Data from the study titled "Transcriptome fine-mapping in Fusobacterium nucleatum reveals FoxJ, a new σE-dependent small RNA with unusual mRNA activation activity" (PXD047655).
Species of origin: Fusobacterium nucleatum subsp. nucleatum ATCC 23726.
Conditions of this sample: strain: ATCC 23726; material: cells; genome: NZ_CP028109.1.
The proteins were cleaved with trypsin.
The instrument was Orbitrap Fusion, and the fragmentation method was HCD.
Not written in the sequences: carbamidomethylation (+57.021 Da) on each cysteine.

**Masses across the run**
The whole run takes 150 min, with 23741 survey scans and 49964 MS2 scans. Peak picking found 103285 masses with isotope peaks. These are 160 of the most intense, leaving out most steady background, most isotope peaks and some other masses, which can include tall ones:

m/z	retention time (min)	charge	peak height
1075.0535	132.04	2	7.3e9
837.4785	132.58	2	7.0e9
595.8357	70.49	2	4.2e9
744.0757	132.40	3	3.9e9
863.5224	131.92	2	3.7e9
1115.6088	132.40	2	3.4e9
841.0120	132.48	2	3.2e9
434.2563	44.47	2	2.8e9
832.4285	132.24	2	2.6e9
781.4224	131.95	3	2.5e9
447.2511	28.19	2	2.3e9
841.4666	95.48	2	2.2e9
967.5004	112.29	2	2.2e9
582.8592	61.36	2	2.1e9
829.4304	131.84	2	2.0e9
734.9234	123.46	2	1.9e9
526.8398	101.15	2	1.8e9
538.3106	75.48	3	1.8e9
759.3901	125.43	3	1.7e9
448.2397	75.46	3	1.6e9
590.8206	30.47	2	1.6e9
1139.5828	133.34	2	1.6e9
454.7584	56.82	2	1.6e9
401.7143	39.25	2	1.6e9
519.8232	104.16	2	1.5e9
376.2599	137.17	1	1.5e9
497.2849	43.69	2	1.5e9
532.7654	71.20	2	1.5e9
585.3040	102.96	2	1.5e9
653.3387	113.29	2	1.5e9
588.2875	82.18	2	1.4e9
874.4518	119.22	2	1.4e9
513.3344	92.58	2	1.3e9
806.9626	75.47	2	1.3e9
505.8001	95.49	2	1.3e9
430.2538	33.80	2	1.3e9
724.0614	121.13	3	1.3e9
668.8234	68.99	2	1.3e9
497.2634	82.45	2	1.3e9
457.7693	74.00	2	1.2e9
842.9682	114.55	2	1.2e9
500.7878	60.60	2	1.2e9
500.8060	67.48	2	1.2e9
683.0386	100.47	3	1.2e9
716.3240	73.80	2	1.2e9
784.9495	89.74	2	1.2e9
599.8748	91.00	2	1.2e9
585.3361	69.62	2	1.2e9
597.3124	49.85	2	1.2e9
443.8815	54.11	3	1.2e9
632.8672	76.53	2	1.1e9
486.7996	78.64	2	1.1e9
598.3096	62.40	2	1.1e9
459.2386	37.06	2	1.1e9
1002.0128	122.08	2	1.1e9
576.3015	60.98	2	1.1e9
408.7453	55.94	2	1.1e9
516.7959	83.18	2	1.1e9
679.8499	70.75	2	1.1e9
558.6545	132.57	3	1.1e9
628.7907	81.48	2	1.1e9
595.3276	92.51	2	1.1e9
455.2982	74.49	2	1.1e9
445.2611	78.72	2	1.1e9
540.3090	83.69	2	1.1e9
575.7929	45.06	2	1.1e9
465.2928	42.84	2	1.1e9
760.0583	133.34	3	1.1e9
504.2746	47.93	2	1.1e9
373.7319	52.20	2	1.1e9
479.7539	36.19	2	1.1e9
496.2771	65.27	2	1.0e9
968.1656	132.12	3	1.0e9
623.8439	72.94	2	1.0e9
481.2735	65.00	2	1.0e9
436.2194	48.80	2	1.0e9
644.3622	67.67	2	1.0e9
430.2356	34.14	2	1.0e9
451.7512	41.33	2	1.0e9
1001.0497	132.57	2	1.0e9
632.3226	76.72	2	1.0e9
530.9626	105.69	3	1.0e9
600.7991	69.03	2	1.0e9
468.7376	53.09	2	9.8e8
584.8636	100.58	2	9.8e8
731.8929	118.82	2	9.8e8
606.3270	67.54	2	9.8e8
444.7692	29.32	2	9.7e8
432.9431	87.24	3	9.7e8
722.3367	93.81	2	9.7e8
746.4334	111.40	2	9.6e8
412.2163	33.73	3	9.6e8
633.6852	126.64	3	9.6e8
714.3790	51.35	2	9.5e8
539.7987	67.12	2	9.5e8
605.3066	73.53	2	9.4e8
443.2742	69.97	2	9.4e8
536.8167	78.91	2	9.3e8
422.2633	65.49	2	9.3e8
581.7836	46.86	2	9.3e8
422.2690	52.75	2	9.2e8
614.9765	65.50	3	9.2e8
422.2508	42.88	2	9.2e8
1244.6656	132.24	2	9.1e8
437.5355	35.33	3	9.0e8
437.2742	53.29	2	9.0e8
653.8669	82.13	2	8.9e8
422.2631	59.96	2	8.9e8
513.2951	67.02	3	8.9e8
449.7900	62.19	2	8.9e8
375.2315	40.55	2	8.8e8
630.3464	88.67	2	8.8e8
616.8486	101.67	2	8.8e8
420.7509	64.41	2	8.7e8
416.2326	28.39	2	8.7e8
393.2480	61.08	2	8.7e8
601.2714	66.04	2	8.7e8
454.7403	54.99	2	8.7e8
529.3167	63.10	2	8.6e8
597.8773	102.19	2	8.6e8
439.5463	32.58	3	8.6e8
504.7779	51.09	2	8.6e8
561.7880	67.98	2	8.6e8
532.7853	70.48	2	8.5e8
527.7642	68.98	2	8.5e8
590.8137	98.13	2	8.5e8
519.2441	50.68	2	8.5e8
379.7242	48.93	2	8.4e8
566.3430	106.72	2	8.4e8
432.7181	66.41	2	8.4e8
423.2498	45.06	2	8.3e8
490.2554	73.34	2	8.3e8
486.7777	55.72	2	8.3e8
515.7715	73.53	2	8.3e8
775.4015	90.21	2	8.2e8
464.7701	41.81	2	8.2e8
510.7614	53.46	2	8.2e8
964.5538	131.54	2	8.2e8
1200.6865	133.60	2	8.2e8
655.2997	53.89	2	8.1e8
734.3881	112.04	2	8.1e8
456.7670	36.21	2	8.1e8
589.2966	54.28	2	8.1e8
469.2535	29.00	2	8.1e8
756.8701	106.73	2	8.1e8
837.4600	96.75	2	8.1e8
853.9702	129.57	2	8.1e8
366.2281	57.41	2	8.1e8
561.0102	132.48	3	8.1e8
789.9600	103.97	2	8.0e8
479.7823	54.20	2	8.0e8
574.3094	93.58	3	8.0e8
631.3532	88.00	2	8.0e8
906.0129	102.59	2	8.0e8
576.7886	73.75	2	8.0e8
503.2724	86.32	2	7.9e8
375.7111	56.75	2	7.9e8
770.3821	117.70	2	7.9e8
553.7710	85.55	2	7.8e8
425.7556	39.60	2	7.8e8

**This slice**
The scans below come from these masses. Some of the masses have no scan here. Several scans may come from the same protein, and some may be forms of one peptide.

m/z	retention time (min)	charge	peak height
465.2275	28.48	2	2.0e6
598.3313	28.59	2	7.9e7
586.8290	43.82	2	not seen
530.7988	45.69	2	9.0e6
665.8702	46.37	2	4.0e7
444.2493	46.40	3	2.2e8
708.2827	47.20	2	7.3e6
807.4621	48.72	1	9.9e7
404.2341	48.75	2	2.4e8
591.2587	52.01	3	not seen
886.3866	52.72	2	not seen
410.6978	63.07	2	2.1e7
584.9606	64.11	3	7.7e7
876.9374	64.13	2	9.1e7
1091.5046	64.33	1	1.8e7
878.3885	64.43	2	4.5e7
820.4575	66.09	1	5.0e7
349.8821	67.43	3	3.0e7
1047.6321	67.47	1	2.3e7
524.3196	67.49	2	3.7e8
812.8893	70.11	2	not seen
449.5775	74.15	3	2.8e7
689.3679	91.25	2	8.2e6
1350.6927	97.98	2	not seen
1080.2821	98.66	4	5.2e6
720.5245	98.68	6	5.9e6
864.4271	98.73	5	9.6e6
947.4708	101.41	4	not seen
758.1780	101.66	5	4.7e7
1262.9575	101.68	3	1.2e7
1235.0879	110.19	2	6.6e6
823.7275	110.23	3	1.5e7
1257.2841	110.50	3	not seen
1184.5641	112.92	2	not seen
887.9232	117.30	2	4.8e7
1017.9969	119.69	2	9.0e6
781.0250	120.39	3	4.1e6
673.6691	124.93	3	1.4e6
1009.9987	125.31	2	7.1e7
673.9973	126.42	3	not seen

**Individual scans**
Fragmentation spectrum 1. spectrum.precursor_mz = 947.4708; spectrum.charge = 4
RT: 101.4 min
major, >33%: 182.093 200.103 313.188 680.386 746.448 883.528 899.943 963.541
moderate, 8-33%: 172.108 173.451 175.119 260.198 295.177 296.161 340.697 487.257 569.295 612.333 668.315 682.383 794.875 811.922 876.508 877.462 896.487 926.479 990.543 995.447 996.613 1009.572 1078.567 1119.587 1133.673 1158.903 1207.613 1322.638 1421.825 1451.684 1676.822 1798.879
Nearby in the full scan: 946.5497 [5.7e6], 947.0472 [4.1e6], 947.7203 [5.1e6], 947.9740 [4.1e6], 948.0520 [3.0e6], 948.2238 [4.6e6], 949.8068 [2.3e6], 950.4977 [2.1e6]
Best match: QAIPTIQEIHQSDADLLDPLHEDEDSPVPGLTHR
Reliability: high
Protein: L-lysine 2,3-aminomutase (kamA, Q8RHX4)
Assigned peaks:
ion	m/z
y1	175.119
y6	680.386
y6^2	340.697
y8	876.508
y9	963.541
y10	1078.567
y11	1207.613
y12	1322.638
y13	1451.684
y14^2	794.875
y16	1798.879
y16^2	899.943
y31^3	1158.903
b2	200.103
b3	313.188
b2-H2O	182.093
b3-H2O	295.177
b3-NH3	296.161
a2	172.108
int. PTIQE	569.295
int. PTIQEI	682.383

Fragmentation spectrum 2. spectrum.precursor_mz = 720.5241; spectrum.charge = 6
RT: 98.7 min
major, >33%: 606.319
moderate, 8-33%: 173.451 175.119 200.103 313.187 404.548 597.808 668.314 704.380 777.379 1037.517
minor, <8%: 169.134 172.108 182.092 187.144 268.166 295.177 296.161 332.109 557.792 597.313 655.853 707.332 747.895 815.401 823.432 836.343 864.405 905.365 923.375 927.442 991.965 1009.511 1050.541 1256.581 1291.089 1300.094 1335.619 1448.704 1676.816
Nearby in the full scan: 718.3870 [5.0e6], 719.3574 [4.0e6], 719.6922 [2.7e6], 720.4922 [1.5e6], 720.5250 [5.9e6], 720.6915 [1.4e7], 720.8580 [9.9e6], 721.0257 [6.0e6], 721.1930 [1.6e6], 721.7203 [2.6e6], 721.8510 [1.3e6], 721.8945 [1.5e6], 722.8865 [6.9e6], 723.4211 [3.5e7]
Compared with scan 1, the neutral mass is about 531.25 Da heavier. Recurring here: that scan's b2, b3 and y1. Shifted by that mass, divided by the ion's charge: that scan's y6^2 to 606.319 (y10^2 here).
Best match: QAIPTIQEIHQSDADLLDPLHEDEDSPVPGLTHRYPDR
Reliability: high
Protein: L-lysine 2,3-aminomutase (kamA, Q8RHX4)
Assigned peaks:
ion	m/z
y1	175.119
y9^2	557.792
y10^2	606.319
y10^3	404.548
y11^2	655.853
y12^2	704.380
y13^2	747.895
y16^2	927.442
y17^2	991.965
y18^3	707.332
y20^3	777.379
b2	200.103
b3	313.187
y10-H2O^2	597.313
y10-NH3^2	597.808
b2-H2O	182.092
b3-H2O	295.177
b3-NH3	296.161
b15-H2O^2	815.401
a2	172.108
int. PGL	268.166
int. EDS	332.109

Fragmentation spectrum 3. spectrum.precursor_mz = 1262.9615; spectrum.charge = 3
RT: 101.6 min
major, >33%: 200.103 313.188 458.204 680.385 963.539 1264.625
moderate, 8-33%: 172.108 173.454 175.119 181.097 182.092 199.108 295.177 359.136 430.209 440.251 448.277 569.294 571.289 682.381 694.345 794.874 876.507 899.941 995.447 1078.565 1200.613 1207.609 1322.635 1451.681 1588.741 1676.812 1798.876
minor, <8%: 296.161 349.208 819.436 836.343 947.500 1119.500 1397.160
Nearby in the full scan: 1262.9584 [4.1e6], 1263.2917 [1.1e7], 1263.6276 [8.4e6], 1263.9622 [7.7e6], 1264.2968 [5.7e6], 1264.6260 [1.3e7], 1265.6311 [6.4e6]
The same neutral mass as scan 1, in a different charge state and at about the same time. Recurring here: that scan's y9, y10, y11, y12, y13, y14^2, y16 and y16^2.
Best match: QAIPTIQEIHQSDADLLDPLHEDEDSPVPGLTHR
Reliability: high
Protein: L-lysine 2,3-aminomutase (kamA, Q8RHX4)
Assigned peaks:
ion	m/z
y1	175.119
y6	680.385
y8	876.507
y9	963.539
y10	1078.565
y11	1207.609
y12	1322.635
y13	1451.681
y14	1588.741
y14^2	794.874
y16	1798.876
y16^2	899.941
y25^2	1397.160
b2	200.103
b3	313.188
b2-H2O	182.092
b3-H2O	295.177
b3-NH3	296.161
a2	172.108
int. PT-H2O	181.097
int. PT	199.108
int. PTIQ	440.251
int. PTIQE	569.294
int. PTIQEI	682.381

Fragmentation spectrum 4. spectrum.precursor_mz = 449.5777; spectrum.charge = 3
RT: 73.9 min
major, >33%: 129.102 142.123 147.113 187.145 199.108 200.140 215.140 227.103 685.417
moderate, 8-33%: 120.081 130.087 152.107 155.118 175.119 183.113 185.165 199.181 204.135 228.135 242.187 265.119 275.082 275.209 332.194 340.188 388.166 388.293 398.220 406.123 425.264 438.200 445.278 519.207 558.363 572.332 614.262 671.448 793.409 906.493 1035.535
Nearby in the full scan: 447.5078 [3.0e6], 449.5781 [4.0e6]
Best match: ITPELCNMLKK
Reliability: very high
Protein: L-lysine 2,3-aminomutase (kamA, Q8RHX4)
Assigned peaks:
ion	m/z
y1	147.113
y2	275.209
y3	388.293
y6	793.409
y7	906.493
y8	1035.535
b2	215.140
y1-H2O	129.102
y1-NH3	130.087
a2	187.145
int. PEL	340.188
int. LCN	388.166
int. CNM	406.123
int. LCNM	519.207
int. PELCN	614.262

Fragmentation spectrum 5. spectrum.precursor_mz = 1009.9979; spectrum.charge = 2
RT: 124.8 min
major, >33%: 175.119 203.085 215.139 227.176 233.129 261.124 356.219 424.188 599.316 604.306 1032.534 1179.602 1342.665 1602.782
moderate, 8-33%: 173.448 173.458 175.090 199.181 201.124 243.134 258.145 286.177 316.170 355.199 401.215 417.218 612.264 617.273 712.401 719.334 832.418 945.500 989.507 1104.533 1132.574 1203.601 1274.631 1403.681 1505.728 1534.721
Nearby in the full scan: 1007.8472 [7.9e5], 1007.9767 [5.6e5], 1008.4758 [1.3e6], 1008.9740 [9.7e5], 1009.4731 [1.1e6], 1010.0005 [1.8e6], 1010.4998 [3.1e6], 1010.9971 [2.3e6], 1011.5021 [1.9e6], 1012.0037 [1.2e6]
Best match: MAITPYYFSLIDLNSDR
Reliability: very high
Protein: L-lysine 2,3-aminomutase (kamA, Q8RHX4)
Assigned peaks:
ion	m/z
y1	175.119
y5	604.306
y6	719.334
y7	832.418
y8	945.500
y9	1032.534
y10	1179.602
y11	1342.665
y12	1505.728
y13	1602.782
b2	203.085
b3	316.170
b4	417.218
a2	175.090
int. LI-CO	199.181
int. SL	201.124
int. IT	215.139
int. LI	227.176
int. PY-CO	233.129
int. PY	261.124
int. AIT	286.177
int. PYY	424.188

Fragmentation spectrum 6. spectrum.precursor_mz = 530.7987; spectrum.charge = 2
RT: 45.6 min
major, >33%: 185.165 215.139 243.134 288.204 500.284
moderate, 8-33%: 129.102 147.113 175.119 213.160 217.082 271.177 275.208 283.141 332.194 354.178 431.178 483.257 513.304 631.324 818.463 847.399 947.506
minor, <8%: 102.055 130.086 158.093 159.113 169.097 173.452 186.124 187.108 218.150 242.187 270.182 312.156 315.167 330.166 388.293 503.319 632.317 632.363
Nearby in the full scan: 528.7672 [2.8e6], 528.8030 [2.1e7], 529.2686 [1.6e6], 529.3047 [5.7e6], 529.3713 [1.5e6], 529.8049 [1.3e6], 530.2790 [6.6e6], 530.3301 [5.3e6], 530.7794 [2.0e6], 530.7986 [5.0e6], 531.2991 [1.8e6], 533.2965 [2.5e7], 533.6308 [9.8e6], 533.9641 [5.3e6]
Best match: LESVEDLKK
Reliability: very high
Protein: L-lysine 2,3-aminomutase (kamA, Q8RHX4)
Assigned peaks:
ion	m/z
y1	147.113
y2	275.208
y3	388.293
y4	503.319
y5	632.363
y7	818.463
y8	947.506
b2	243.134
b3	330.166
y1-H2O	129.102
y1-NH3	130.086
b3-H2O	312.156
a2	215.139
int. SVED	431.178
imm E	102.055
Likely interfering peptide: VLSEMPANAK, charge 2, m/z 530.28; its peaks: b2 213.160, y2 218.150, y3 332.194, y5 500.284, y6 631.324, y8 847.399

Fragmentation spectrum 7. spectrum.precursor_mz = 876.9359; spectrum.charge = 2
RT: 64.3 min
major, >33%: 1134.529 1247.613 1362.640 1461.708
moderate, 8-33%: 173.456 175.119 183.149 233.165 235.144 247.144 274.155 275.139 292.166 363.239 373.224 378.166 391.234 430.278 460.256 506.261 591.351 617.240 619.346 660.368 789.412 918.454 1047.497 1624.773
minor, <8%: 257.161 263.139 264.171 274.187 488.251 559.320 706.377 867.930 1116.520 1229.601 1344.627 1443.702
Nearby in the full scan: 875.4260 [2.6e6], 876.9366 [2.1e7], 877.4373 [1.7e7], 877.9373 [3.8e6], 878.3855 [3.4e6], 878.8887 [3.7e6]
Best match: KYVDLSEEETEGVVR
Reliability: very high
Protein: L-lysine 2,3-aminomutase (kamA, Q8RHX4)
Assigned peaks:
ion	m/z
y1	175.119
y2	274.187
y4	430.278
y5	559.320
y6	660.368
y7	789.412
y8	918.454
y9	1047.497
y10	1134.529
y11	1247.613
y12	1362.640
y13	1461.708
y14	1624.773
b2	292.166
b3	391.234
b4	506.261
b5	619.346
b6	706.377
y2-NH3	257.161
y10-H2O	1116.520
y11-H2O	1229.601
y12-H2O	1344.627
y13-H2O	1443.702
b2-H2O	274.155
b2-NH3	275.139
b3-H2O	373.224
b4-H2O	488.251
a2	264.171
a3	363.239
a5	591.351
precursor-H2O^2	867.930
int. YV-CO	235.144
int. YV	263.139
int. YVD	378.166

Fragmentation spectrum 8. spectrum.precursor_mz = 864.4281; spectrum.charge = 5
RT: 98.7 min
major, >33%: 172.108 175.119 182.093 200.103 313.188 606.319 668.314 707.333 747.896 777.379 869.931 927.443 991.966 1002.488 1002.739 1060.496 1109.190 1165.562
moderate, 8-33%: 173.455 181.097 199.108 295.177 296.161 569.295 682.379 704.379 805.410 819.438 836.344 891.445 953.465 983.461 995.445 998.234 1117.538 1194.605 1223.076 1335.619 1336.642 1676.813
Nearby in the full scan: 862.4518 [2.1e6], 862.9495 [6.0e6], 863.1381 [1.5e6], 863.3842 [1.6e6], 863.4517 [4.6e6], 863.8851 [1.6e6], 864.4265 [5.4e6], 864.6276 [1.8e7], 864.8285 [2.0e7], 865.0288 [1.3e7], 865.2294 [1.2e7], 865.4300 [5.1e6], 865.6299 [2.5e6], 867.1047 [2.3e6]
The same neutral mass as scan 2, at another charge and at about the same time. The peaks in common include scan 2's y1, y10^2, y12^2, y13^2, y16^2, y17^2, y18^3 and y20^3.
Best match: QAIPTIQEIHQSDADLLDPLHEDEDSPVPGLTHRYPDR
Reliability: high
Protein: L-lysine 2,3-aminomutase (kamA, Q8RHX4)
Assigned peaks:
ion	m/z
y1	175.119
y10^2	606.319
y12^2	704.379
y13^2	747.896
y14^2	805.410
y15^2	869.931
y16^2	927.443
y17^2	991.966
y18^2	1060.496
y18^3	707.333
y20^2	1165.562
y20^3	777.379
y21^2	1223.076
b2	200.103
b3	313.188
y10-NH3	1194.605
y17-NH3^2	983.461
b2-H2O	182.093
b3-H2O	295.177
b3-NH3	296.161
a2	172.108
int. PT-H2O	181.097
int. PT	199.108
int. PTIQE	569.295
int. PTIQEI	682.379

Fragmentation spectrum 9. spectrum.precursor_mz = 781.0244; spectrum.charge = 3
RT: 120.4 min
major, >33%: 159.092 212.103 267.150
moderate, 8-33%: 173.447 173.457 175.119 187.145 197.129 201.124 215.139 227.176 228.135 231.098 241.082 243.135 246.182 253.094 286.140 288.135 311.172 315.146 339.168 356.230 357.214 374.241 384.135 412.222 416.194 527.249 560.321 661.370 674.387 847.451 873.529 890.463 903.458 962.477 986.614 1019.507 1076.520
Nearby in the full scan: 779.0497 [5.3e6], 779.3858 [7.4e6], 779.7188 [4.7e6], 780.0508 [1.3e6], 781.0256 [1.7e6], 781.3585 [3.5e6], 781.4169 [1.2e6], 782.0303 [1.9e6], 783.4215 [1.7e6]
Best match: FFPDVTDEQWNDWTWQVK
Reliability: high
Assigned peaks:
ion	m/z
y2	246.182
y3	374.241
y4	560.321
y5	661.370
y6	847.451
y7	962.477
y8	1076.520
y3-H2O	356.230
y3-NH3	357.214
a2	267.150
int. TWQ	416.194
imm W	159.092

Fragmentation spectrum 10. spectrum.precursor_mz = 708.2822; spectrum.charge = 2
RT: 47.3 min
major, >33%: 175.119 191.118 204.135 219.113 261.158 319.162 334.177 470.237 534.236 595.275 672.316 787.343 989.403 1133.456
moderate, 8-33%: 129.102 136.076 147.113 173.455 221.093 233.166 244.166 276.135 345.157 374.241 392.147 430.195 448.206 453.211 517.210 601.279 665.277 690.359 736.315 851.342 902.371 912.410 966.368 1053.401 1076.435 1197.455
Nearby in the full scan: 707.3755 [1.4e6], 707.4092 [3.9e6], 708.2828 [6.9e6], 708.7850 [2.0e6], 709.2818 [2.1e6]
Best match: FAGSSDDAMPM(ox)DR
Reliability: very high
Protein: L-lysine 2,3-aminomutase (kamA, Q8RHX4)
Assigned peaks:
ion	m/z
y1	175.119
y4	534.236
y5	665.277
y6	736.315
y7	851.342
y8	966.368
y9	1053.401
y11	1197.455
b2	219.113
b3	276.135
y4-CH4SO	470.237
y4-NH3	517.210
y5-CH4SO	601.279
y6-CH4SO	672.316
y7-CH4SO	787.343
y8-CH4SO	902.371
y9-CH4SO	989.403
y10-CH4SO	1076.435
y11-CH4SO	1133.456
b4-H2O	345.157
a2	191.118

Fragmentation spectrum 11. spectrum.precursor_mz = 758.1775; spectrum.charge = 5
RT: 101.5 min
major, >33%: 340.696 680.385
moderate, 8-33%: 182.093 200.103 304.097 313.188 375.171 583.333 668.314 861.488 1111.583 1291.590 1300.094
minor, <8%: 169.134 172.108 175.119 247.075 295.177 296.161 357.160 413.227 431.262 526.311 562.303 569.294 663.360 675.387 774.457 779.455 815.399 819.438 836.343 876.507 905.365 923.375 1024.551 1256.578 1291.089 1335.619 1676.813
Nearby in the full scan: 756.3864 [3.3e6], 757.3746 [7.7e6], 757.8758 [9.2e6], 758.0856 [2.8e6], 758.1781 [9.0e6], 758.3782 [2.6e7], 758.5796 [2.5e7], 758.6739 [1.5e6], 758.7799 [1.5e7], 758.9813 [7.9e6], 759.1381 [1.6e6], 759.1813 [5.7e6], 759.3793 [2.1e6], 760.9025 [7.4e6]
The same neutral mass as scan 1, at another charge and at about the same time. Shared peaks include scan 1's b2, b3, y1, y6, y6^2 and y8.
Best match: QAIPTIQEIHQSDADLLDPLHEDEDSPVPGLTHR
Reliability: high
Protein: L-lysine 2,3-aminomutase (kamA, Q8RHX4)
Assigned peaks:
ion	m/z
y1	175.119
y3	413.227
y4	526.311
y5	583.333
y6	680.385
y6^2	340.696
y7	779.455
y8	876.507
b2	200.103
b3	313.188
y6-NH3	663.360
b2-H2O	182.093
b3-H2O	295.177
b3-NH3	296.161
b15-H2O^2	815.399
a2	172.108
int. PTIQE	569.294

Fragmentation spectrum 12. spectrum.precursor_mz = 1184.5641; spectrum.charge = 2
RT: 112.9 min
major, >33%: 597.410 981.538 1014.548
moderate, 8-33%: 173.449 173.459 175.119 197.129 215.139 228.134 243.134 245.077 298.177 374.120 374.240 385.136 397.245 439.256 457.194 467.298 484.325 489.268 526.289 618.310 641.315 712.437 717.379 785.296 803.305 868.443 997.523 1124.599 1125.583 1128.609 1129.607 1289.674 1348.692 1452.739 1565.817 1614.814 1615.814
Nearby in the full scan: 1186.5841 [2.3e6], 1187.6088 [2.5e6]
Best match: GSDEEDGLLYFQPSIVEDNLK
Reliability: high
Protein: Cell shape-determining protein MreC (mreC, D5RAW3)
Assigned peaks:
ion	m/z
y3	374.240
y4	489.268
y5	618.310
y6	717.379
y9	1014.548
y11	1289.674
y12	1452.739
y13	1565.817
b8	803.305
y9-NH3	997.523
y10-H2O	1124.599
y10-NH3	1125.583
b8-H2O	785.296
int. NL	228.134
int. DE	245.077
int. PSI	298.177
int. DEE	374.120
int. PSIV	397.245
int. PSIVE	526.289
int. PSIVED	641.315

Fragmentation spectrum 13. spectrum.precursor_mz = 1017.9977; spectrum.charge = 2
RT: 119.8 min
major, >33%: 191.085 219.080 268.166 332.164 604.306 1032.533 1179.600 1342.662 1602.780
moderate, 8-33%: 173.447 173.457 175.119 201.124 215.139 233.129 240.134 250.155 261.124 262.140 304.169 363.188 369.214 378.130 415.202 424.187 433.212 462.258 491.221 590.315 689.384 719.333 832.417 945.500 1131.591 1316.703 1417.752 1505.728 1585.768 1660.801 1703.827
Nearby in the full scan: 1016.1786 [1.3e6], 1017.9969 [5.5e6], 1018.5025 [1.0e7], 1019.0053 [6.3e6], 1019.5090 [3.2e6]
Compared with scan 5, this peptide measures about 16.00 Da heavier. Recurring here: scan 5's y6, y7, y8, y9, y10, y11, y12 and y13. Shifted by that mass: that scan's b2 to 219.080, b3 to 332.164, b4 to 433.212.
Best match: M(ox)AITPYYFSLIDLNSDR
Reliability: very high
Protein: L-lysine 2,3-aminomutase (kamA, Q8RHX4)
Assigned peaks:
ion	m/z
y1	175.119
y4	491.221
y5	604.306
y6	719.333
y7	832.417
y8	945.500
y9	1032.533
y10	1179.600
y11	1342.662
y12	1505.728
y13	1602.780
y14	1703.827
b2	219.080
b3	332.164
b4	433.212
y13-NH3	1585.768
b3-CH4SO	268.166
b4-CH4SO	369.214
b4-H2O	415.202
a2	191.085
a3	304.169
int. SL	201.124
int. IT	215.139
int. PY-CO	233.129
int. PY	261.124
int. PYY	424.187
Likely interfering peptide: GAFDDLTGKAEELVGAVTDK, charge 2, m/z 1018.51; its peaks: y2 262.140, y3 363.188, y4 462.258, y6 590.315, y7 689.384, y11 1131.591, y13 1316.703, y14 1417.752

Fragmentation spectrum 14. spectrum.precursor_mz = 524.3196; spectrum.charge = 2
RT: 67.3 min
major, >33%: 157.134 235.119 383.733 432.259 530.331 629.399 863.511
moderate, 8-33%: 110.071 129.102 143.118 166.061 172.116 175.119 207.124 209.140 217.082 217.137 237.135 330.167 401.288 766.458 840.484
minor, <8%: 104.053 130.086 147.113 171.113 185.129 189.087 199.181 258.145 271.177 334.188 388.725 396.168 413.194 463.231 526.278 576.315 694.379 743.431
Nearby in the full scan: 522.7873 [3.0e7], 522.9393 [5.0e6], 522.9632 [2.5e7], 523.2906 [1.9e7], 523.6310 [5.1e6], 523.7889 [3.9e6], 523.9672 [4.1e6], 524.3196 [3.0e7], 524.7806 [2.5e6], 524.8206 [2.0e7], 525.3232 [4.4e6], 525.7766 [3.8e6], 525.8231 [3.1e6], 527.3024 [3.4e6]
Best match: AIPHVEIIR
Reliability: very high
Protein: L-lysine 2,3-aminomutase (kamA, Q8RHX4)
Assigned peaks:
ion	m/z
y1	175.119
y3	401.288
y4	530.331
y5	629.399
y6	766.458
y6^2	383.733
y7	863.511
y7^2	432.259
b2	185.129
y2-NH3	271.177
a2	157.134
int. PH-CO	207.124
int. HV-CO	209.140
int. PH	235.119
int. HV	237.135
int. PHV	334.188
int. PHVE	463.231
int. PHVEI	576.315
imm H	110.071

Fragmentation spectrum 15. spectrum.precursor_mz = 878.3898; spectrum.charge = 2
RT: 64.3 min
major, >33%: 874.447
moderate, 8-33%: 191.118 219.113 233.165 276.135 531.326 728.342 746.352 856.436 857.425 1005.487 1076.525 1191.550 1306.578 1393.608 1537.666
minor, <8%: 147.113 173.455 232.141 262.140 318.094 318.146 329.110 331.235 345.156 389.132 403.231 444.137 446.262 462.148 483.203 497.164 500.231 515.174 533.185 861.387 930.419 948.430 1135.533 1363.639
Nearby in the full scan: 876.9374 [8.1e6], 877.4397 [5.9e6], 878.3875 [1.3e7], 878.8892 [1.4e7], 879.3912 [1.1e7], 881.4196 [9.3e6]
Against scan 10, the neutral mass is about 340.22 Da heavier. Shared peaks include scan 10's b2 and b3. Moved by the same mass: that scan's y4 to 874.447 (y7 here), y5 to 1005.487 (y8 here), y6 to 1076.525 (y9 here), y7 to 1191.550 (y10 here), y8 to 1306.578 (y11 here).
Best match: FAGSSDDAMPMDRIDK
Reliability: very high
Protein: L-lysine 2,3-aminomutase (kamA, Q8RHX4)
Assigned peaks:
ion	m/z
y1	147.113
y2	262.140
y4	531.326
y7	874.447
y8	1005.487
y9	1076.525
y10	1191.550
y11	1306.578
y12	1393.608
y14	1537.666
b2	219.113
b3	276.135
y7-H2O	856.436
y7-NH3	857.425
b4-H2O	345.156
a2	191.118
int. SDD	318.094
int. SDDA	389.132
int. PMDR	500.231
int. PMDRID	728.342

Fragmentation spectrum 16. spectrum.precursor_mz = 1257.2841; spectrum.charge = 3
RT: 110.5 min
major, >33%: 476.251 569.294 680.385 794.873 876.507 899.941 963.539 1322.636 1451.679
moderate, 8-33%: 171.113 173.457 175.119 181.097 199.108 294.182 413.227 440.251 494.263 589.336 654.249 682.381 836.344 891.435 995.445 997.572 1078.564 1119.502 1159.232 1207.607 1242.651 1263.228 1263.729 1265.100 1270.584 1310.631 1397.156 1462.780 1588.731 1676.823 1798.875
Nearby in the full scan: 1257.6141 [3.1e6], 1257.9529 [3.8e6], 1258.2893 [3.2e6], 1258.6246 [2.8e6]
Compared with scan 11, the neutral mass is about 17.02 Da lighter. The peaks in common include scan 11's y1, y3, y6 and y8.
Best match: (pyro)-QAIPTIQEIHQSDADLLDPLHEDEDSPVPGLTHR
Reliability: high
Protein: L-lysine 2,3-aminomutase (kamA, Q8RHX4)
Assigned peaks:
ion	m/z
y1	175.119
y3	413.227
y6	680.385
y8	876.507
y9	963.539
y10	1078.564
y11	1207.607
y12	1322.636
y13	1451.679
y14	1588.731
y14^2	794.873
y16	1798.875
y16^2	899.941
y25^2	1397.156
b5	494.263
b11	1242.651
y16-NH3^2	891.435
b5-H2O	476.251
b6-H2O	589.336
int. GL	171.113
int. PT-H2O	181.097
int. PT	199.108
int. PVP	294.182
int. PTIQ	440.251
int. PTIQE	569.294
int. PTIQEI	682.381

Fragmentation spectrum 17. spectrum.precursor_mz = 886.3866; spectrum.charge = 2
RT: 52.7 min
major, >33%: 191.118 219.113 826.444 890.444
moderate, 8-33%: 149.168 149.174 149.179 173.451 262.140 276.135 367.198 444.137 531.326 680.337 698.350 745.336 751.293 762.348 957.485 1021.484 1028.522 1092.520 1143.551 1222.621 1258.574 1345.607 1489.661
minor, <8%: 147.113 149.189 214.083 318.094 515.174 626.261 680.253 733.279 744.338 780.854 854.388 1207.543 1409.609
Compared with scan 15, this peptide measures about 15.99 Da heavier. The peaks in common include scan 15's b2, b3, y1, y2 and y4. Moved by the same mass: scan 15's y7 to 890.444, y8 to 1021.484, y9 to 1092.520, y10 to 1207.543, y12 to 1409.609.
Best match: FAGSSDDAMPM(ox)DRIDK
Reliability: very high
Protein: L-lysine 2,3-aminomutase (kamA, Q8RHX4)
Assigned peaks:
ion	m/z
y1	147.113
y2	262.140
y4	531.326
y7	890.444
y8	1021.484
y9	1092.520
y10	1207.543
y12	1409.609
b2	219.113
b3	276.135
b7	680.253
b8	751.293
y7-CH4SO	826.444
y8-CH4SO	957.485
y9-CH4SO	1028.522
y10-CH4SO	1143.551
y11-CH4SO	1258.574
y12-CH4SO	1345.607
y14-CH4SO	1489.661
b8-H2O	733.279
a2	191.118
precursor-CH4SO^2	854.388
int. SDD	318.094
int. PM(ox)DRID	744.338

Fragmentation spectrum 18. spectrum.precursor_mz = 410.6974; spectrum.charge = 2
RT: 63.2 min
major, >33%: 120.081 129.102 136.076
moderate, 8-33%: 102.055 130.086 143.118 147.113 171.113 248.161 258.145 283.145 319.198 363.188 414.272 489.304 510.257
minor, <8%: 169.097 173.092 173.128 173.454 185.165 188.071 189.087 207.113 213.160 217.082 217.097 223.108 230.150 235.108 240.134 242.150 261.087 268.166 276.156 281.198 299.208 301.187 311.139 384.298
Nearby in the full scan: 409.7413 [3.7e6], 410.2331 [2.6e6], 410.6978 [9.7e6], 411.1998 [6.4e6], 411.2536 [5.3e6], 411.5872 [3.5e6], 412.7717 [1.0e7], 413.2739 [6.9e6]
Best match: unassigned

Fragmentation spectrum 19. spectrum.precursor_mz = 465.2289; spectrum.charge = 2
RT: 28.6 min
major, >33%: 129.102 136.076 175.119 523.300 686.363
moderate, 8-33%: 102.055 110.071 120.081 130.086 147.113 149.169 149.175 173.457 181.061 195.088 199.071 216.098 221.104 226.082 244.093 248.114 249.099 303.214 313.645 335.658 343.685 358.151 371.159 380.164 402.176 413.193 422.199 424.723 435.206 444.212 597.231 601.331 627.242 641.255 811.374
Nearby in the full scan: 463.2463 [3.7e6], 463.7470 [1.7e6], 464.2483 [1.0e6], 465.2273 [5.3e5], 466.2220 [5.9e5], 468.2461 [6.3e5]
Best match: ENYGYKR
Reliability: high
Protein: Cell shape-determining protein MreC (mreC, D5RAW3)
Assigned peaks:
ion	m/z
y1	175.119
y2	303.214
y4	523.300
y5	686.363
y5^2	343.685
b2	244.093
b5	627.242
b2-H2O	226.082
a1	102.055
a2	216.098
imm Y	136.076

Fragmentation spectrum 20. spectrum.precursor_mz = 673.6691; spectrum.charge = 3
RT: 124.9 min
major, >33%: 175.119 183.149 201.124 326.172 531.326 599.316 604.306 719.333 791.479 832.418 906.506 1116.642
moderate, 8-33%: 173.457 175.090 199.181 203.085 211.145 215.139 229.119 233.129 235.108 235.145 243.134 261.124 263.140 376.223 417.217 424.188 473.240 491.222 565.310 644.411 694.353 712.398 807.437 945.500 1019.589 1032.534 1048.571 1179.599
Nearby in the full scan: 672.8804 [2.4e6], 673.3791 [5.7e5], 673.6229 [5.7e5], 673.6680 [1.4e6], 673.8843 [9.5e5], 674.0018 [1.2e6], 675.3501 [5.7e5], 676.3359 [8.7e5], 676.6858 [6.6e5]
The same neutral mass as scan 5, in a different charge state and at about the same time. The peaks in common include scan 5's b4, y1, y5, y6, y7, y8, y9 and y10.
Best match: MAITPYYFSLIDLNSDR
Reliability: very high
Protein: L-lysine 2,3-aminomutase (kamA, Q8RHX4)
Assigned peaks:
ion	m/z
y1	175.119
y4	491.222
y5	604.306
y6	719.333
y7	832.418
y8	945.500
y9	1032.534
y10	1179.599
b2	203.085
b4	417.217
a2	175.090
int. PYY	424.188
Likely interfering peptide: DIPIDFLGLSVR, charge 2, m/z 672.88; its peaks: b2 229.119, b3 326.172, y5 531.326, y6 644.411, y7 791.479, y8 906.506, y9 1019.589, y10 1116.642

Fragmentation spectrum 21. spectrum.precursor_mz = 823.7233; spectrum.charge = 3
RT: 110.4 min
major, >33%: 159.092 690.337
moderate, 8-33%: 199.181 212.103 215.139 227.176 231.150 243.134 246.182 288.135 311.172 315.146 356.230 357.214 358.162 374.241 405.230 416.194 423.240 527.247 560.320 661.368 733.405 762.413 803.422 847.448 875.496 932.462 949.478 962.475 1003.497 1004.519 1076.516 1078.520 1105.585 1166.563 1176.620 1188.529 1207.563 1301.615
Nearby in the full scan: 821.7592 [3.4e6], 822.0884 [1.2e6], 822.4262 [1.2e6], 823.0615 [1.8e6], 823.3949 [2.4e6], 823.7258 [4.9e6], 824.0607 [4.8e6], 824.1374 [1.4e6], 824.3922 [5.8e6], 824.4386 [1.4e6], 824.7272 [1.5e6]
Best match: KFFPNVTDEEWNDWTWQVK
Reliability: very high
Protein: L-lysine 2,3-aminomutase (kamA, Q8RHX4)
Assigned peaks:
ion	m/z
y2	246.182
y3	374.241
y4	560.320
y5	661.368
y6	847.448
y7	962.475
y8	1076.516
b3	423.240
b6	733.405
b8	949.478
b9	1078.520
b10	1207.563
y3-H2O	356.230
y3-NH3	357.214
b3-H2O	405.230
int. PN	212.103
int. WT	288.135
int. PNV	311.172
int. WQ	315.146
int. TWQ	416.194
int. PNVTD	527.247
imm W	159.092
Likely interfering peptide: SQELGREDSWIYAEIGQCLGR, charge 3, m/z 823.06; its peaks: y6 690.337, y7 803.422, y8 932.462, y9 1003.497, y10 1166.563, b10 1188.529, b11 1301.615

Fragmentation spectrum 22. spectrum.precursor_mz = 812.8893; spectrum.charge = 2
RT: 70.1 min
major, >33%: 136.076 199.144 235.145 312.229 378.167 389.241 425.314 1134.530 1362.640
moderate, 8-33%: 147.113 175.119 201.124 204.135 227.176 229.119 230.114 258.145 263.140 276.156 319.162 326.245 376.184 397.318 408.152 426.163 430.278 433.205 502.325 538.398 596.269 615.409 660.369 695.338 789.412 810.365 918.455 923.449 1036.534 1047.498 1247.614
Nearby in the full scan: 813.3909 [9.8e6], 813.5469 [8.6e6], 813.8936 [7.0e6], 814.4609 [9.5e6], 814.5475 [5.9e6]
Relative to scan 7, this peptide measures about 128.09 Da lighter. Shared peaks include that scan's y4, y6, y7, y8, y9, y10, y11 and y12. Shifted by that mass: scan 7's b3 to 263.140 (b2 here), b4 to 378.167 (b3 here).
Best match: YVDLSEEETEGVVR
Reliability: very high
Protein: L-lysine 2,3-aminomutase (kamA, Q8RHX4)
Assigned peaks:
ion	m/z
y1	175.119
y4	430.278
y6	660.369
y7	789.412
y8	918.455
y9	1047.498
y10	1134.530
y11	1247.614
y12	1362.640
b2	263.140
b3	378.167
a2	235.145
int. VV	199.144
int. LS	201.124
int. DL	229.119
imm Y	136.076

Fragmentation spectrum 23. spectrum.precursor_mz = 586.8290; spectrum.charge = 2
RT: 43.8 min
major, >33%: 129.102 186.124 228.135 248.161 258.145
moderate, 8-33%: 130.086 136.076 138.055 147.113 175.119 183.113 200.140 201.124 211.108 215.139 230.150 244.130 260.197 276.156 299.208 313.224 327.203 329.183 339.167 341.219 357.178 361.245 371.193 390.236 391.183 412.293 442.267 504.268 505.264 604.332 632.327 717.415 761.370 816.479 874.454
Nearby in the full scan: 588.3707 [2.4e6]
Best match: IGKIEQIDEK
Reliability: very high
Protein: Cell shape-determining protein MreC (mreC, D5RAW3)
Assigned peaks:
ion	m/z
y1	147.113
y2	276.156
y3	391.183
y4	504.268
y5	632.327
y6	761.370
y7	874.454
b3	299.208
b4	412.293
y1-H2O	129.102
y1-NH3	130.086
y2-H2O	258.145
b9-NH3^2	505.264
int. QID	357.178
int. IEQ	371.193

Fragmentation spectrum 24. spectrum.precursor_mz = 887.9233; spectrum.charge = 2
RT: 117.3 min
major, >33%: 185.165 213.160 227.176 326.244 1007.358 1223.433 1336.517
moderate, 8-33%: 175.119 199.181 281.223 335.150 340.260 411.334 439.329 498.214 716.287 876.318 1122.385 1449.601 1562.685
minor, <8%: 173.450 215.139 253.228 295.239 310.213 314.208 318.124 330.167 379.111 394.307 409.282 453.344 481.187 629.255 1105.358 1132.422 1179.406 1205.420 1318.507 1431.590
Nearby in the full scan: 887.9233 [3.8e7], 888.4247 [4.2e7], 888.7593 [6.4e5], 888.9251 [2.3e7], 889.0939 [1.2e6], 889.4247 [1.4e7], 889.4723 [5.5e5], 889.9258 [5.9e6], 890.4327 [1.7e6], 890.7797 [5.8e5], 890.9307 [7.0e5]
Best match: VLLLITDMCSMYCR
Reliability: very high
Protein: L-lysine 2,3-aminomutase (kamA, Q8RHX4)
Assigned peaks:
ion	m/z
y1	175.119
y2	335.150
y3	498.214
y4	629.255
y5	716.287
y6	876.318
y7	1007.358
y8	1122.385
y9	1223.433
y10	1336.517
y11	1449.601
y12	1562.685
b2	213.160
b3	326.244
b4	439.329
y2-NH3	318.124
y3-NH3	481.187
y8-NH3	1105.358
y9-H2O	1205.420
y10-H2O	1318.507
y11-H2O	1431.590
a2	185.165
a4	411.334
int. LL-CO	199.181
int. IT	215.139
int. LL	227.176
int. ITD	330.167
int. LLL	340.260
int. MCS	379.111
int. LLLI	453.344

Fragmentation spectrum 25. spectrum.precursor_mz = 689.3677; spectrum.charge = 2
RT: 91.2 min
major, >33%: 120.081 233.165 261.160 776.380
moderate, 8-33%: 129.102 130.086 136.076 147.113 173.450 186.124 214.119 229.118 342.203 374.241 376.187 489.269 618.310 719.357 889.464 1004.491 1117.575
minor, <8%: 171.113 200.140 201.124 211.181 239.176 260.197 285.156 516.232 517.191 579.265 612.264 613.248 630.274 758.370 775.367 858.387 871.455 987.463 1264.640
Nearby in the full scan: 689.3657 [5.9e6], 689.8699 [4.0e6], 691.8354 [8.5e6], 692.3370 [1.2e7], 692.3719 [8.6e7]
Best match: IFIDLGTEDNIK
Reliability: very high
Protein: Cell shape-determining protein MreC (mreC, D5RAW3)
Assigned peaks:
ion	m/z
y1	147.113
y2	260.197
y5	618.310
y6	719.357
y7	776.380
y10	1117.575
y11	1264.640
b2	261.160
b3	374.241
b4	489.269
b8	889.464
b9	1004.491
y1-H2O	129.102
y1-NH3	130.086
y7-H2O	758.370
y9-NH3	987.463
b8-H2O	871.455
a2	233.165
int. LG	171.113
int. ID-CO	201.124
int. ID	229.118
int. IDL	342.203
int. FID	376.187
imm F	120.081

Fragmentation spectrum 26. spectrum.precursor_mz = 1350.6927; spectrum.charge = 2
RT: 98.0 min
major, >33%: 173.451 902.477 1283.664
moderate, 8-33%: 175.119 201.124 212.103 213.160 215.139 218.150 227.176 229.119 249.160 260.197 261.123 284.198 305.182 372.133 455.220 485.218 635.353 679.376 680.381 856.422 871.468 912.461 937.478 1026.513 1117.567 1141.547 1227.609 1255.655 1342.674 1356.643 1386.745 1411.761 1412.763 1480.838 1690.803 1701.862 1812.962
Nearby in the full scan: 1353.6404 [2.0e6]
Best match: IVAVHDNYSEVELITNPNCIISAK via the M+1 peak
Reliability: high
Protein: Cell shape-determining protein MreC (mreC, D5RAW3)
Assigned peaks:
ion	m/z
y2	218.150
y3	305.182
y8	902.477
y10	1117.567
b2	213.160
b3	284.198
b6	635.353
b8	912.461
b11	1227.609
b12	1356.643
y2-NH3	201.124
int. PNC	372.133
int. PNCI	485.218

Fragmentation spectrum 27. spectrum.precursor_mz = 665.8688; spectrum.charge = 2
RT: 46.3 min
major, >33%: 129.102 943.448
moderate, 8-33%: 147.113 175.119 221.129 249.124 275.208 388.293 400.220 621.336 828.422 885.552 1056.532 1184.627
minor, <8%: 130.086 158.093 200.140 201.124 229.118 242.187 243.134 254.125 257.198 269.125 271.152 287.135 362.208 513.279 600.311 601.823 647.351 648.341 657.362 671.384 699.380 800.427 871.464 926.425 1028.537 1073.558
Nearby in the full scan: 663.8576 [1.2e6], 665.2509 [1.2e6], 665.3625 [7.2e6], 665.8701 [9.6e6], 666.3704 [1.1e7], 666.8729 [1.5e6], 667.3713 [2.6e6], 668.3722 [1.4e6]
Against scan 6, the neutral mass is about 270.14 Da heavier. Recurring here: scan 6's y1, y2 and y3. Shifted by that mass: that scan's b2 to 513.279 (b4 here), b3 to 600.311 (b5 here).
Best match: NRLESVEDLKK
Reliability: very high
Protein: L-lysine 2,3-aminomutase (kamA, Q8RHX4)
Assigned peaks:
ion	m/z
y1	147.113
y2	275.208
y3	388.293
b2	271.152
b4	513.279
b5	600.311
b6	699.380
b7	828.422
b8	943.448
b9	1056.532
b10	1184.627
y1-H2O	129.102
y1-NH3	130.086
y2-H2O	257.198
b2-NH3	254.125
b8-NH3	926.425
a6	671.384
a7	800.427
a9	1028.537
precursor-NH3^2	657.362
int. VE-CO	201.124
int. VE	229.118
int. LK	242.187
int. LE	243.134

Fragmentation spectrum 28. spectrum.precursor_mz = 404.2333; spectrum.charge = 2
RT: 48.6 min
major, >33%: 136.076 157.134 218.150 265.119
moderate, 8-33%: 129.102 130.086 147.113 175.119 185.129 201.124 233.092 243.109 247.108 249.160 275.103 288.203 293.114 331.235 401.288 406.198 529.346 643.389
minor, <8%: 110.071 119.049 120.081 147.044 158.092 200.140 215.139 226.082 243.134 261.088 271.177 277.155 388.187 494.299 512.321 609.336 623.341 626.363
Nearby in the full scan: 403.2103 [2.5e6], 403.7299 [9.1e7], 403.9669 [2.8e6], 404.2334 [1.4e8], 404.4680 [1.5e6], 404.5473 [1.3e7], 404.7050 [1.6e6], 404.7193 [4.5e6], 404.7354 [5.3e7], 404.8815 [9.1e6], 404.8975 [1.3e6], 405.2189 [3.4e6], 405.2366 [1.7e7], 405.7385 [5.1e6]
Best match: AIEYIAK
Reliability: very high
Protein: L-lysine 2,3-aminomutase (kamA, Q8RHX4)
Assigned peaks:
ion	m/z
y1	147.113
y2	218.150
y3	331.235
y4	494.299
y5	623.341
b2	185.129
y1-H2O	129.102
y1-NH3	130.086
y2-H2O	200.140
y2-NH3	201.124
a2	157.134
int. IE-CO	215.139
int. IE	243.134
int. YI-CO	249.160
int. EY-CO	265.119
int. EY-H2O	275.103
int. YI	277.155
int. EY	293.114
int. IEY-H2O	388.187
int. IEY	406.198
imm Y	136.076

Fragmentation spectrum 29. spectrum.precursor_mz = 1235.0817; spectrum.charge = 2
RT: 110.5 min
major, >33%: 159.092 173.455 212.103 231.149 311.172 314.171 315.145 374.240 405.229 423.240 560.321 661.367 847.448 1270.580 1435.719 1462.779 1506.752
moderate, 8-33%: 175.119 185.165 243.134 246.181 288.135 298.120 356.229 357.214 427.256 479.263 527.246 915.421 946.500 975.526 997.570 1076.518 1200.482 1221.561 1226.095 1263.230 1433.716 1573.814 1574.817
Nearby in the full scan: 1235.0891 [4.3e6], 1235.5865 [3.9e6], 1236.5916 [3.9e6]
Best match: KFFPDVTDEQWNDWTWQVK
Reliability: low
Other candidates: KFFPNVTDEEWNDWTWQVK [low]
Different peptides fit this precursor.
Assigned peaks for the first candidate:
ion	m/z
y2	246.181
y3	374.240
y4	560.321
y5	661.367
y6	847.448
y8	1076.518
b3	423.240
y3-H2O	356.229
y3-NH3	357.214
b3-H2O	405.229
imm W	159.092

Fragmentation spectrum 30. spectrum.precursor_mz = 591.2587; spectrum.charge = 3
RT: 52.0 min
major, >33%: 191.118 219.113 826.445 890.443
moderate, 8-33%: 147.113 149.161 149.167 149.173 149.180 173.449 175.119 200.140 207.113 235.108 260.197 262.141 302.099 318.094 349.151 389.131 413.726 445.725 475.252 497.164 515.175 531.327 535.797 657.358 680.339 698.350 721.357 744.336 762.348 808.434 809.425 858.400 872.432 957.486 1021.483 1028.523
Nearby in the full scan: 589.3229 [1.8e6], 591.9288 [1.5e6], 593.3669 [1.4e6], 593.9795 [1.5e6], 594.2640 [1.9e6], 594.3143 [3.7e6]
The same neutral mass as scan 17, at another charge. The peaks in common include that scan's b2, y1, y2, y4, y7 and y8.
Best match: FAGSSDDAMPM(ox)DRIDK
Reliability: high
Protein: L-lysine 2,3-aminomutase (kamA, Q8RHX4)
Assigned peaks:
ion	m/z
y1	147.113
y2	262.141
y4	531.327
y7	890.443
y7^2	445.725
y8	1021.483
b2	219.113
y7-CH4SO	826.445
y7-H2O	872.432
y7-CH4SO^2	413.726
y8-CH4SO	957.486
y9-CH4SO	1028.523
a2	191.118
int. DDA	302.099
int. SDD	318.094
int. SDDA	389.131
int. PM(ox)DRID	744.336

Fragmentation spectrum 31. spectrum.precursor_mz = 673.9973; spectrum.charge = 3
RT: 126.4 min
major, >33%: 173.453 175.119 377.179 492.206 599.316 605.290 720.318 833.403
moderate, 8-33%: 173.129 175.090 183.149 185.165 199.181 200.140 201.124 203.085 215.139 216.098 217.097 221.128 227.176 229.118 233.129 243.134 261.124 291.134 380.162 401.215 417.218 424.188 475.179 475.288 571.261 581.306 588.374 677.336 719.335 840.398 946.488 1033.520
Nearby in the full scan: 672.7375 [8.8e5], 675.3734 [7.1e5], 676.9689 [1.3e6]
Compared with scan 20, the neutral mass is about 0.98 Da heavier. Recurring here: scan 20's b2, b4 and y1. Moved by the same mass: that scan's y4 to 492.206, y5 to 605.290, y6 to 720.318, y7 to 833.403, y8 to 946.488.
Best match: MAITPYYFSLIDLN(deam)SDR
Reliability: very high
Protein: L-lysine 2,3-aminomutase (kamA, Q8RHX4)
Assigned peaks:
ion	m/z
y1	175.119
y3	377.179
y4	492.206
y5	605.290
y6	720.318
y7	833.403
y8	946.488
y9	1033.520
b2	203.085
b4	417.218
b6	677.336
b7	840.398
y4-NH3	475.179
a2	175.090
int. SL-CO	173.129
int. LI-CO	199.181
int. SL	201.124
int. IT	215.139
int. LI	227.176
int. ID	229.118
int. PY-CO	233.129
int. PY	261.124
int. PYY	424.188
int. PYYF	571.261

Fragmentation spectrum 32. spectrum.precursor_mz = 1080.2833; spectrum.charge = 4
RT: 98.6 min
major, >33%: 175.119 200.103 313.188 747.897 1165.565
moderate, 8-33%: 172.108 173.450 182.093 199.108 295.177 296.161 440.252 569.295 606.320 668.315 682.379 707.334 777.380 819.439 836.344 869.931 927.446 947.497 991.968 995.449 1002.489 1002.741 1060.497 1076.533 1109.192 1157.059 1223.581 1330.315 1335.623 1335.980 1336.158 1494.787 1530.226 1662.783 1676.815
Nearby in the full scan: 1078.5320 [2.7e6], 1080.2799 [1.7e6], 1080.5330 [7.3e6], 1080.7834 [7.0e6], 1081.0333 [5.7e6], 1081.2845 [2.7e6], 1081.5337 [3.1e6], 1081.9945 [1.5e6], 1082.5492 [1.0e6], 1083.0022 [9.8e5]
Same neutral mass as scan 8, in a different charge state and at about the same time. The peaks in common include that scan's y13^2, y15^2, y16^2, y17^2, y18^2, y18^3, y20^2 and y20^3.
Best match: QAIPTIQEIHQSDADLLDPLHEDEDSPVPGLTHRYPDR
Reliability: high
Protein: L-lysine 2,3-aminomutase (kamA, Q8RHX4)
Assigned peaks:
ion	m/z
y1	175.119
y10^2	606.320
y13	1494.787
y13^2	747.897
y15^2	869.931
y16^2	927.446
y17^2	991.968
y18^2	1060.497
y18^3	707.334
y20^2	1165.565
y20^3	777.380
y23^2	1336.158
y27^2	1530.226
y29^2	1662.783
y35^3	1335.980
b2	200.103
b3	313.188
y20-NH3^2	1157.059
b2-H2O	182.093
b3-H2O	295.177
b3-NH3	296.161
a2	172.108
int. PT	199.108
int. PTIQ	440.252
int. PTIQE	569.295
int. PTIQEI	682.379

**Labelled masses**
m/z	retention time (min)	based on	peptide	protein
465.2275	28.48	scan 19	ENYGYKR	mreC
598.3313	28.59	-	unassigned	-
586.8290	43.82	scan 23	IGKIEQIDEK	mreC
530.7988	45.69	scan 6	LESVEDLKK	kamA
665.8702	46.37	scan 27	NRLESVEDLKK	kamA
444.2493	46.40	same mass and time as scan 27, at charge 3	NRLESVEDLKK	kamA
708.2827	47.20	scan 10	FAGSSDDAMPM(ox)DR	kamA
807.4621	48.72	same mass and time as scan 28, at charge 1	AIEYIAK	kamA
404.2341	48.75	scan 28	AIEYIAK	kamA
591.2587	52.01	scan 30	FAGSSDDAMPM(ox)DRIDK	kamA
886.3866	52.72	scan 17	FAGSSDDAMPM(ox)DRIDK	kamA
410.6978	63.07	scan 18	unassigned	-
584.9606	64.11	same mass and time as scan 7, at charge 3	KYVDLSEEETEGVVR	kamA
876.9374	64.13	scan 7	KYVDLSEEETEGVVR	kamA
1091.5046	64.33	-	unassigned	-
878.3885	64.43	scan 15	FAGSSDDAMPMDRIDK	kamA
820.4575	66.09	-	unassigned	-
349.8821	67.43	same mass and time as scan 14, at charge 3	AIPHVEIIR	kamA
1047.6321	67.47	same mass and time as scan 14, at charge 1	AIPHVEIIR	kamA
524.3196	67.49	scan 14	AIPHVEIIR	kamA
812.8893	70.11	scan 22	YVDLSEEETEGVVR	kamA
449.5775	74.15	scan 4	ITPELCNMLKK	kamA
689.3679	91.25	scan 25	IFIDLGTEDNIK	mreC
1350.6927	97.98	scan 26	IVAVHDNYSEVELITNPNCIISAK via the M+1 peak	mreC
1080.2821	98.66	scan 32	QAIPTIQEIHQSDADLLDPLHEDEDSPVPGLTHRYPDR	kamA
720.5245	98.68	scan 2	QAIPTIQEIHQSDADLLDPLHEDEDSPVPGLTHRYPDR	kamA
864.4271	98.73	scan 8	QAIPTIQEIHQSDADLLDPLHEDEDSPVPGLTHRYPDR	kamA
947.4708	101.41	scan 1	QAIPTIQEIHQSDADLLDPLHEDEDSPVPGLTHR	kamA
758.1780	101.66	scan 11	QAIPTIQEIHQSDADLLDPLHEDEDSPVPGLTHR	kamA
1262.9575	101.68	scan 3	QAIPTIQEIHQSDADLLDPLHEDEDSPVPGLTHR	kamA
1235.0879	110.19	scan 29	KFFPDVTDEQWNDWTWQVK (only a guess)	-
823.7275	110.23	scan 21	KFFPNVTDEEWNDWTWQVK	kamA
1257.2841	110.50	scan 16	(pyro)-QAIPTIQEIHQSDADLLDPLHEDEDSPVPGLTHR	kamA
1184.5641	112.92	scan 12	GSDEEDGLLYFQPSIVEDNLK	mreC
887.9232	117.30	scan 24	VLLLITDMCSMYCR	kamA
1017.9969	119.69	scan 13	M(ox)AITPYYFSLIDLNSDR	kamA
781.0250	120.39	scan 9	FFPDVTDEQWNDWTWQVK	-
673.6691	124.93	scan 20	MAITPYYFSLIDLNSDR	kamA
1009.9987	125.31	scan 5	MAITPYYFSLIDLNSDR	kamA
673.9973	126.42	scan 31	MAITPYYFSLIDLN(deam)SDR	kamA

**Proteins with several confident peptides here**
- Scans 1, 2, 3, 4, 5, 6, 7, 8, 10, 11, 13, 14, 15, 16, 17, 20, 21, 22, 24, 27, 28, 30, 31 and 32: 14 peptides of L-lysine 2,3-aminomutase (kamA, Q8RHX4). These scans cover residues 9-52, 59-75, 81-132, 139-161, 192-200 and 213-223 of its 425 residues.
- Scans 12, 19, 23, 25 and 26: 5 peptides of Cell shape-determining protein MreC (mreC, D5RAW3). These scans cover residues 130-141, 156-179, 190-210 and 230-246 of its 287 residues.